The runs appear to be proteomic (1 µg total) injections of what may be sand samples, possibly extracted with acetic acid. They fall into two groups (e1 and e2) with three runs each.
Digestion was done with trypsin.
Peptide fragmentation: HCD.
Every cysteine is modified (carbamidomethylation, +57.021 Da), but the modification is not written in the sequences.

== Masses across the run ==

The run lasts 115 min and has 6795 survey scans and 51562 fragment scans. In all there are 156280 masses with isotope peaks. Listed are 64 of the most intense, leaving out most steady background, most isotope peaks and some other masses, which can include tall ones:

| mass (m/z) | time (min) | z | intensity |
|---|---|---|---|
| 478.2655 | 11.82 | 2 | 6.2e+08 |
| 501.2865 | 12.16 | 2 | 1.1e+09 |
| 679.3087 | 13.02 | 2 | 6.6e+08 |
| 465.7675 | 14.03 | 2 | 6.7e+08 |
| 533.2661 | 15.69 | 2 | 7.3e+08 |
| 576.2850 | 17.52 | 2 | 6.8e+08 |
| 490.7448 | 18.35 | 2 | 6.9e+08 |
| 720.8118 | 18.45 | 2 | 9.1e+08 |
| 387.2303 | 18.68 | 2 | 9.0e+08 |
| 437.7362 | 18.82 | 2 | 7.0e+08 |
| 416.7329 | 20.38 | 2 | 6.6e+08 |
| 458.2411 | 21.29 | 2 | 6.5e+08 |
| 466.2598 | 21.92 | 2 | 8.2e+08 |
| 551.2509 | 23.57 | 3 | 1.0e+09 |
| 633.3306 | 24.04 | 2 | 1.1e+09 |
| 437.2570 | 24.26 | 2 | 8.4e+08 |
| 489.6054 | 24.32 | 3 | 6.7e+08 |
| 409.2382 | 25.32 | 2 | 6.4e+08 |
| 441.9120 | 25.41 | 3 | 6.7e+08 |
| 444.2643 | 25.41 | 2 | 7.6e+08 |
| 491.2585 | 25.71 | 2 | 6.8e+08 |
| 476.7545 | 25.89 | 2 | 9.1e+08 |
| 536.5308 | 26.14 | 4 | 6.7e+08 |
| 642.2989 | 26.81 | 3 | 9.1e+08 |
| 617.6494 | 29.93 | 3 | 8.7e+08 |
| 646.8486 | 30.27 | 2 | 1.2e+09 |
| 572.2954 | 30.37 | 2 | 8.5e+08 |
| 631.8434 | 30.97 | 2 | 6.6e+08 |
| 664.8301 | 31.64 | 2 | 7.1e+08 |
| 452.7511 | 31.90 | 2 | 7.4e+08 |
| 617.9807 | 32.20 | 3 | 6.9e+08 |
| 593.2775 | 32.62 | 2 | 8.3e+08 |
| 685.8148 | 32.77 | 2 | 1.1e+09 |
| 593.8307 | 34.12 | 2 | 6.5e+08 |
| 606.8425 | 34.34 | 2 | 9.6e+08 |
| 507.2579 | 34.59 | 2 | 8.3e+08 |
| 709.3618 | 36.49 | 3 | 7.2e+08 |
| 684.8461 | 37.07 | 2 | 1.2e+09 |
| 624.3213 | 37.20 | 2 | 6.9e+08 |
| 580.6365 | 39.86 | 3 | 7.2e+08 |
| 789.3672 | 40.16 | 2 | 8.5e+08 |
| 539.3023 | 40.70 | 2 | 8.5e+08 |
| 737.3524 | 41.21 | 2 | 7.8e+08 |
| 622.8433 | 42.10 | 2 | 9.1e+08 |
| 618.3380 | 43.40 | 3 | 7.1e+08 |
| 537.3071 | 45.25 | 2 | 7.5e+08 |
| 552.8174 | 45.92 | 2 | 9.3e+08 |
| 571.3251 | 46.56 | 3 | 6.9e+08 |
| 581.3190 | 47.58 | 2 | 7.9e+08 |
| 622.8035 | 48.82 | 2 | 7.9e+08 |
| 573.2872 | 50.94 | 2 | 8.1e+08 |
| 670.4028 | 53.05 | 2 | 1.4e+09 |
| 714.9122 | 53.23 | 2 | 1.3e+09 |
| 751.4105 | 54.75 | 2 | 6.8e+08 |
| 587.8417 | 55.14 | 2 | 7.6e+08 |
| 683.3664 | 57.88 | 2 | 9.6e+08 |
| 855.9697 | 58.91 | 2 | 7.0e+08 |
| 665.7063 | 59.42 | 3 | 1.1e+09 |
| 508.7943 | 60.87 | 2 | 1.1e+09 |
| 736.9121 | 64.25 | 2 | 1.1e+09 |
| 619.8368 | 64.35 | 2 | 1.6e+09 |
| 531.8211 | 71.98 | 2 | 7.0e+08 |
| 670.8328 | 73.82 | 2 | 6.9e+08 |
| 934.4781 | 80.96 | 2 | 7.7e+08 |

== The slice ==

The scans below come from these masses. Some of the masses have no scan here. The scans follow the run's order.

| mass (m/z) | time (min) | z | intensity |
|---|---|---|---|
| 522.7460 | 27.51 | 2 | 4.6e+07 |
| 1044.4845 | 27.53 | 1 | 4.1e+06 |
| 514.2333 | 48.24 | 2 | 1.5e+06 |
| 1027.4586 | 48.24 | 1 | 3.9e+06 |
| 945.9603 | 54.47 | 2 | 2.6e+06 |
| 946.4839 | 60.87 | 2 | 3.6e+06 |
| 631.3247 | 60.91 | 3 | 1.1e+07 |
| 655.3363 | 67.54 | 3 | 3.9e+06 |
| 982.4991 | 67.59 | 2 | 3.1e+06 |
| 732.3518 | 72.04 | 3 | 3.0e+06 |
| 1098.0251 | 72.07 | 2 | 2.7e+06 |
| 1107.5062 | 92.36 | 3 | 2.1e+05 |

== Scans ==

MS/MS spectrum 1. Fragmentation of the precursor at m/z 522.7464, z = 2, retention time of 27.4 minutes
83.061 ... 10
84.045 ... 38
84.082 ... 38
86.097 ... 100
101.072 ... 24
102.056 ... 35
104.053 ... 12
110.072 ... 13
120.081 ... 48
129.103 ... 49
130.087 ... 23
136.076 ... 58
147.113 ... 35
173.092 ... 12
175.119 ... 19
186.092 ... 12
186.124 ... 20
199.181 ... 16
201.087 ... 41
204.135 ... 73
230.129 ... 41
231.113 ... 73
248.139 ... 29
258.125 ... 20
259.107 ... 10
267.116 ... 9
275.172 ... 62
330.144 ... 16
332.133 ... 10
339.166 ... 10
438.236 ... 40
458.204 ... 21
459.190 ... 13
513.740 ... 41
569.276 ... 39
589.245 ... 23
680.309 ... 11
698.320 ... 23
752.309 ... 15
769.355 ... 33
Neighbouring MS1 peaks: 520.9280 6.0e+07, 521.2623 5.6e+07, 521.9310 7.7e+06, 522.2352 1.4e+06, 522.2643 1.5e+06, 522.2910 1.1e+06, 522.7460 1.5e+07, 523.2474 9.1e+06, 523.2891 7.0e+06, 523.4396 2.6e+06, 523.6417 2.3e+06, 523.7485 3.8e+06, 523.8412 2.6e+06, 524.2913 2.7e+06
Ion assignments: 147.11 -> y1 | 204.14 -> y2 | 275.17 -> y3 | 438.24 -> y4 | 569.28 -> y5 | 698.32 -> y6 | 769.36 -> y7 | 129.10 -> y1-H2O | 130.09 -> y1-NH3 | 186.12 -> y2-H2O | 680.31 -> y6-H2O | 258.13 -> b2-H2O | 259.11 -> b2-NH3 | 330.14 -> b3-NH3 | 458.20 -> b4-H2O | 459.19 -> b4-NH3 | 589.25 -> b5-H2O | 752.31 -> b6-H2O | 101.07 -> a1 | 248.14 -> a2 | 513.74 -> precursor-H2O++ | 173.09 -> internal AE-CO | 201.09 -> internal AE | 84.05 -> imm E-H2O | 84.08 -> imm K-NH3 | 102.06 -> imm E | 104.05 -> imm M | 120.08 -> imm F | 136.08 -> imm Y
Proposed peptides:
* QFAEMYAGK [0.99]

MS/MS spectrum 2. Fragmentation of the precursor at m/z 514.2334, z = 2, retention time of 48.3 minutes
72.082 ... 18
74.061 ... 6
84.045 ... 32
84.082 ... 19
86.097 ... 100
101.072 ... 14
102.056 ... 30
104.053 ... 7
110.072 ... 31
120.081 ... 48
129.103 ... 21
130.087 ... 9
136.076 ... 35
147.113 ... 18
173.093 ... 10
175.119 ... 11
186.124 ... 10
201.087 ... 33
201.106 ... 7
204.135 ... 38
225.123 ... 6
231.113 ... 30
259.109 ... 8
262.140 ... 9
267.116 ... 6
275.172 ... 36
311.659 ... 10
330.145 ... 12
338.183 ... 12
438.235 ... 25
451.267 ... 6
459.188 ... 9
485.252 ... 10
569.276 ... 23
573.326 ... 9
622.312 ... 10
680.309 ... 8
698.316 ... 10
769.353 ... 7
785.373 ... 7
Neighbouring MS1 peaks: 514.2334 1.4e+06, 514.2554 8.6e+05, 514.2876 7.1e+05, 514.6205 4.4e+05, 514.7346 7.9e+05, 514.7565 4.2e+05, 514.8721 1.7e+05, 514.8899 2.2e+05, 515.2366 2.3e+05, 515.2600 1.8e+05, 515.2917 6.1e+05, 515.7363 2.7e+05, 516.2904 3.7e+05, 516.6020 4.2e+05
Against scan 1, the neutral mass is about 17.03 Da lighter. Shared peaks include that scan's y1, y2, y3, y4, y5, y6 and y7.
Ion assignments: 147.11 -> y1 | 204.14 -> y2 | 275.17 -> y3 | 438.24 -> y4 | 569.28 -> y5 | 698.32 -> y6 | 769.35 -> y7 | 259.11 -> b2 | 330.15 -> b3 | 459.19 -> b4 | 129.10 -> y1-H2O | 130.09 -> y1-NH3 | 186.12 -> y2-H2O | 680.31 -> y6-H2O | 84.05 -> a1 | 231.11 -> a2 | 173.09 -> internal AE-CO | 201.09 -> internal AE | 84.08 -> imm K-NH3 | 101.07 -> imm Q | 102.06 -> imm E | 104.05 -> imm M | 120.08 -> imm F | 136.08 -> imm Y
Proposed peptides:
* [-17.0265]-QFAEMYAGK [0.99]

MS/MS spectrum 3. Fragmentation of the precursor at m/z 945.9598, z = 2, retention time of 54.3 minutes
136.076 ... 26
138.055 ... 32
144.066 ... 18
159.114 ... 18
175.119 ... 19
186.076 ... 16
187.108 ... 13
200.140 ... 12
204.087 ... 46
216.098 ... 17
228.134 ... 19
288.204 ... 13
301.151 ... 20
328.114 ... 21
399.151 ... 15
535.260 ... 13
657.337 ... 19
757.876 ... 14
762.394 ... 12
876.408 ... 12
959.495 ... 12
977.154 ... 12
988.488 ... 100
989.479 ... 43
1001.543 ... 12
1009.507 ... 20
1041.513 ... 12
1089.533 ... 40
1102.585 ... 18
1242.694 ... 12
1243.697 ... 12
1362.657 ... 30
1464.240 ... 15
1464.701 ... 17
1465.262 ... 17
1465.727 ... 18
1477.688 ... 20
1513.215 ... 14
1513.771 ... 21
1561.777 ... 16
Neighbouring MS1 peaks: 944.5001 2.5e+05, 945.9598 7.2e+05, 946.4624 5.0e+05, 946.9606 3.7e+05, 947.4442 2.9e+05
Ion assignments: 175.12 -> y1 | 535.26 -> y4 | 762.39 -> y6 | 988.49 -> y8 | 1089.53 -> y9 | 1362.66 -> y11 | 1477.69 -> y12 | 187.11 -> b2 | 301.15 -> b3 | 159.11 -> a2
Proposed peptides:
* SVNLDSWTPEQVQTMR [0.99]

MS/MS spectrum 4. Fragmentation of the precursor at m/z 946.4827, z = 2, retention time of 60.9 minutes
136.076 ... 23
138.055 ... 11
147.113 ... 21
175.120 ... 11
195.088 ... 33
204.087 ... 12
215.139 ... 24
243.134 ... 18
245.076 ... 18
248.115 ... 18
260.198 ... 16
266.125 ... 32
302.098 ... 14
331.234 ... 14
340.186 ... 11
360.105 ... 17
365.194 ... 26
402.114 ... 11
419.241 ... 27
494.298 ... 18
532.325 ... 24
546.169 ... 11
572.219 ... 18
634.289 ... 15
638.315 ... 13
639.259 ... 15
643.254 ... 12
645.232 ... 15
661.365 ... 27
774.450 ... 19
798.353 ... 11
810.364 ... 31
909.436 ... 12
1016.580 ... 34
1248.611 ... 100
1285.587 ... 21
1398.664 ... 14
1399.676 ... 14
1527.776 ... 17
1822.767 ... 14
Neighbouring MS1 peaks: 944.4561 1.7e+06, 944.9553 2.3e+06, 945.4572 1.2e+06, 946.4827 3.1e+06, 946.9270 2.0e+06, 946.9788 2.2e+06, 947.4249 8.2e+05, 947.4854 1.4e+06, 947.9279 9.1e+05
Ion assignments: 147.11 -> y1 | 260.20 -> y2 | 331.23 -> y3 | 494.30 -> y4 | 1527.78 -> y14 | 195.09 -> b2 | 266.13 -> b3 | 365.19 -> b4 | 798.35 -> b8 | 1285.59 -> b13 | 1398.66 -> b14 | 248.12 -> b3-H2O | 634.29 -> b13-H2O++ | 136.08 -> imm Y | 1399.68 -> b14 13C
Proposed peptides:
* HGAVGFNDSLASELYALK [0.99]
Probable co-eluting peptide: GEDEDVPELVGDFDAASK, charge 2, m/z 946.93; its peaks: 302.10 -> b3 | 546.17 -> b5 | 638.32 -> y6 | 810.36 -> y8 | 909.44 -> y9 | 1248.61 -> y12

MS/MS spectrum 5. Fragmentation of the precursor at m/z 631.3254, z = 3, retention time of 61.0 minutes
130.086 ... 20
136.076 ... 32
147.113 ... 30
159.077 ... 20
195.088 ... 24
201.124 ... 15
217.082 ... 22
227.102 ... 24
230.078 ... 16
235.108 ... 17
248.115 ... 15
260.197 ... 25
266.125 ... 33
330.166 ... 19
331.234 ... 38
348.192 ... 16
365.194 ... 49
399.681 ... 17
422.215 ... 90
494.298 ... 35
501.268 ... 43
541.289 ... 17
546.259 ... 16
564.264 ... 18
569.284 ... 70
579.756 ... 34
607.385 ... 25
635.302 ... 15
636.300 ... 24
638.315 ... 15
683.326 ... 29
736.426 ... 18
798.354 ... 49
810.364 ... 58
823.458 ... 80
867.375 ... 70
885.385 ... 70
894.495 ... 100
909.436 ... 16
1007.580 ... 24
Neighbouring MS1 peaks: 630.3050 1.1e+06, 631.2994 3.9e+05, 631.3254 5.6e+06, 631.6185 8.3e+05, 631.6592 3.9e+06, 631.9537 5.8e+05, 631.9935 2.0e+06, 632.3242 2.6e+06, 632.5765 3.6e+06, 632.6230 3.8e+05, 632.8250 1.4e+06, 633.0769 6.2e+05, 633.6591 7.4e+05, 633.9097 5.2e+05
Same neutral mass as scan 4, in a different charge state and at about the same time. Recurring here: that scan's b2, b3, b4, b8, y1, y2, y3 and y4.
Ion assignments: 147.11 -> y1 | 260.20 -> y2 | 331.23 -> y3 | 494.30 -> y4 | 607.39 -> y5 | 736.43 -> y6 | 823.46 -> y7 | 894.50 -> y8 | 1007.58 -> y9 | 195.09 -> b2 | 266.13 -> b3 | 365.19 -> b4 | 422.22 -> b5 | 569.28 -> b6 | 683.33 -> b7 | 798.35 -> b8 | 399.68 -> b8++ | 885.39 -> b9 | 130.09 -> y1-NH3 | 248.12 -> b3-H2O | 867.38 -> b9-H2O | 541.29 -> a6 | 159.08 -> internal AS | 201.12 -> internal SL | 217.08 -> internal SE | 230.08 -> internal ND | 235.11 -> internal YA | 330.17 -> internal SEL | 348.19 -> internal LYA | 136.08 -> imm Y
Proposed peptides:
* HGAVGFNDSLASELYALK [0.99]

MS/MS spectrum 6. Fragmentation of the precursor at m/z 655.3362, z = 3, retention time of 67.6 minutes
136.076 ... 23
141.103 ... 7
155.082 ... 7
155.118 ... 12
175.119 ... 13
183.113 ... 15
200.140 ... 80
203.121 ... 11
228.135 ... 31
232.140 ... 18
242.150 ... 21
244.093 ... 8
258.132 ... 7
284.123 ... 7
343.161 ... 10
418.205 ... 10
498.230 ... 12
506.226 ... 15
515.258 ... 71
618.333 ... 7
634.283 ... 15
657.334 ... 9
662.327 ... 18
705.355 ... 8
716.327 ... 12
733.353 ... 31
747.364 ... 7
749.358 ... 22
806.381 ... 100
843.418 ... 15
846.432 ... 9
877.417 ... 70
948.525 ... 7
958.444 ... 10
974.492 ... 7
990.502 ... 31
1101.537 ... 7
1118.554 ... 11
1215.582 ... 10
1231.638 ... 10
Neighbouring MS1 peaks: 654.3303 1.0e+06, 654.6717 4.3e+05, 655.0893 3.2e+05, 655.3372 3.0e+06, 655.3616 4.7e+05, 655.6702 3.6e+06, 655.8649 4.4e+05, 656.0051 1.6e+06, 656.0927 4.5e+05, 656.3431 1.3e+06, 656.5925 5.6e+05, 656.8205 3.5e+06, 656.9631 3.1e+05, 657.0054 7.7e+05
Ion assignments: 175.12 -> y1 | 232.14 -> y2 | 418.21 -> y4 | 515.26 -> y5 | 258.13 -> y5++ | 662.33 -> y6 | 749.36 -> y7 | 806.38 -> y8 | 877.42 -> y9 | 990.50 -> y10 | 1118.55 -> y11 | 1231.64 -> y12 | 228.14 -> b2 | 506.23 -> b4 | 634.28 -> b6 | 733.35 -> b7 | 846.43 -> b8 | 974.49 -> b9 | 498.23 -> y5-NH3 | 1101.54 -> y11-NH3 | 716.33 -> b7-NH3 | 200.14 -> a2 | 705.36 -> a7 | 155.08 -> internal PG | 242.15 -> internal IQ | 244.09 -> internal DAG | 284.12 -> internal PGE | 343.16 -> internal DAGV | 136.08 -> imm Y
Proposed peptides:
* NIYDAGVIQLAGSFPGEGR [0.99]

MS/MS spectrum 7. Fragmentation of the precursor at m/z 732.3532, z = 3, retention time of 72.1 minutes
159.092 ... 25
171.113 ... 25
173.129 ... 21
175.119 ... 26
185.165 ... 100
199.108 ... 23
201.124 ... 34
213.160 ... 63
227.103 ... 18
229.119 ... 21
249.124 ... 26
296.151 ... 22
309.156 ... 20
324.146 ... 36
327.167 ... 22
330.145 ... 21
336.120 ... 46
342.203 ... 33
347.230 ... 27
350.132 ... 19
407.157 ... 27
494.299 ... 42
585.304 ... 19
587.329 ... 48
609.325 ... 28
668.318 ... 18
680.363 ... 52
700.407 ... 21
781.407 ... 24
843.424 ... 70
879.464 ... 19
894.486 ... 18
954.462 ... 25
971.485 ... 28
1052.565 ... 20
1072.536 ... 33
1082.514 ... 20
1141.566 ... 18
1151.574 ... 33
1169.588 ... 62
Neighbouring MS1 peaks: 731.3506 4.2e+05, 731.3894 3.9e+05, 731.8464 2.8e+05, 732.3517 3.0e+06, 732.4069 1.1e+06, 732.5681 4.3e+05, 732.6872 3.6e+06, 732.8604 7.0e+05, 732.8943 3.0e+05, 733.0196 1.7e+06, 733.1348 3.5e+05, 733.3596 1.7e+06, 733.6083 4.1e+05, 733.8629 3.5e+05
Ion assignments: 347.23 -> y3 | 494.30 -> y4 | 609.33 -> y5 | 680.36 -> y6 | 843.42 -> y7 | 971.49 -> y8 | 1072.54 -> y9 | 1169.59 -> y10 | 213.16 -> b2 | 342.20 -> b3 | 954.46 -> y8-NH3 | 1151.57 -> y10-H2O | 185.17 -> a2 | 171.11 -> internal PT-CO | 173.13 -> internal SI-CO | 199.11 -> internal PT | 201.12 -> internal SI | 229.12 -> internal VE | 309.16 -> internal PTQ-H2O | 327.17 -> internal PTQ | 336.12 -> internal GYD | 407.16 -> internal AGYD
Proposed peptides:
* LVEFAGYDMPTQYADFSIK [0.99]

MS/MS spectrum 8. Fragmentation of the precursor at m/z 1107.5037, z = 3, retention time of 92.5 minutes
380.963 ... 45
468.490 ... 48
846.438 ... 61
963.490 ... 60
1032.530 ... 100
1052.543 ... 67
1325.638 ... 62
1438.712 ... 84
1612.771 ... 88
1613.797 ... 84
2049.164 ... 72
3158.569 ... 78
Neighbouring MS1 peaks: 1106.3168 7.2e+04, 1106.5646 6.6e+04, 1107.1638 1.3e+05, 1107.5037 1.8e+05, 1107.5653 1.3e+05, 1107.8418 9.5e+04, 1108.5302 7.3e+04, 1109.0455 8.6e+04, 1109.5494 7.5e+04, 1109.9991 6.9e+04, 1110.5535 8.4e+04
Ion assignments: 1032.53 -> y8 | 1052.54 -> y18++
Proposed peptides:
* DDDSFLYDEDPPAYLSESNIWLNTLEEK at M+2 [0.55]

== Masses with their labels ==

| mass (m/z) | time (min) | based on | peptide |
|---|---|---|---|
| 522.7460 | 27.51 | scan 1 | QFAEMYAGK |
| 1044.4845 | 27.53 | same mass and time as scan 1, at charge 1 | QFAEMYAGK |
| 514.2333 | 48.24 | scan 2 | [-17.0265]-QFAEMYAGK |
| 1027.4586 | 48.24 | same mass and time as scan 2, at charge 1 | [-17.0265]-QFAEMYAGK |
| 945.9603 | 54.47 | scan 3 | SVNLDSWTPEQVQTMR |
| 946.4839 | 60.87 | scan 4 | HGAVGFNDSLASELYALK |
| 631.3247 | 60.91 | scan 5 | HGAVGFNDSLASELYALK |
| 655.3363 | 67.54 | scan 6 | NIYDAGVIQLAGSFPGEGR |
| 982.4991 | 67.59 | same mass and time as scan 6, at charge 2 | NIYDAGVIQLAGSFPGEGR |
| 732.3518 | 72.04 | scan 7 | LVEFAGYDMPTQYADFSIK |
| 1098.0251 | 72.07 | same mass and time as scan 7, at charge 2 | LVEFAGYDMPTQYADFSIK |
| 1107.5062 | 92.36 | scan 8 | DDDSFLYDEDPPAYLSESNIWLNTLEEK at M+2 (uncertain) |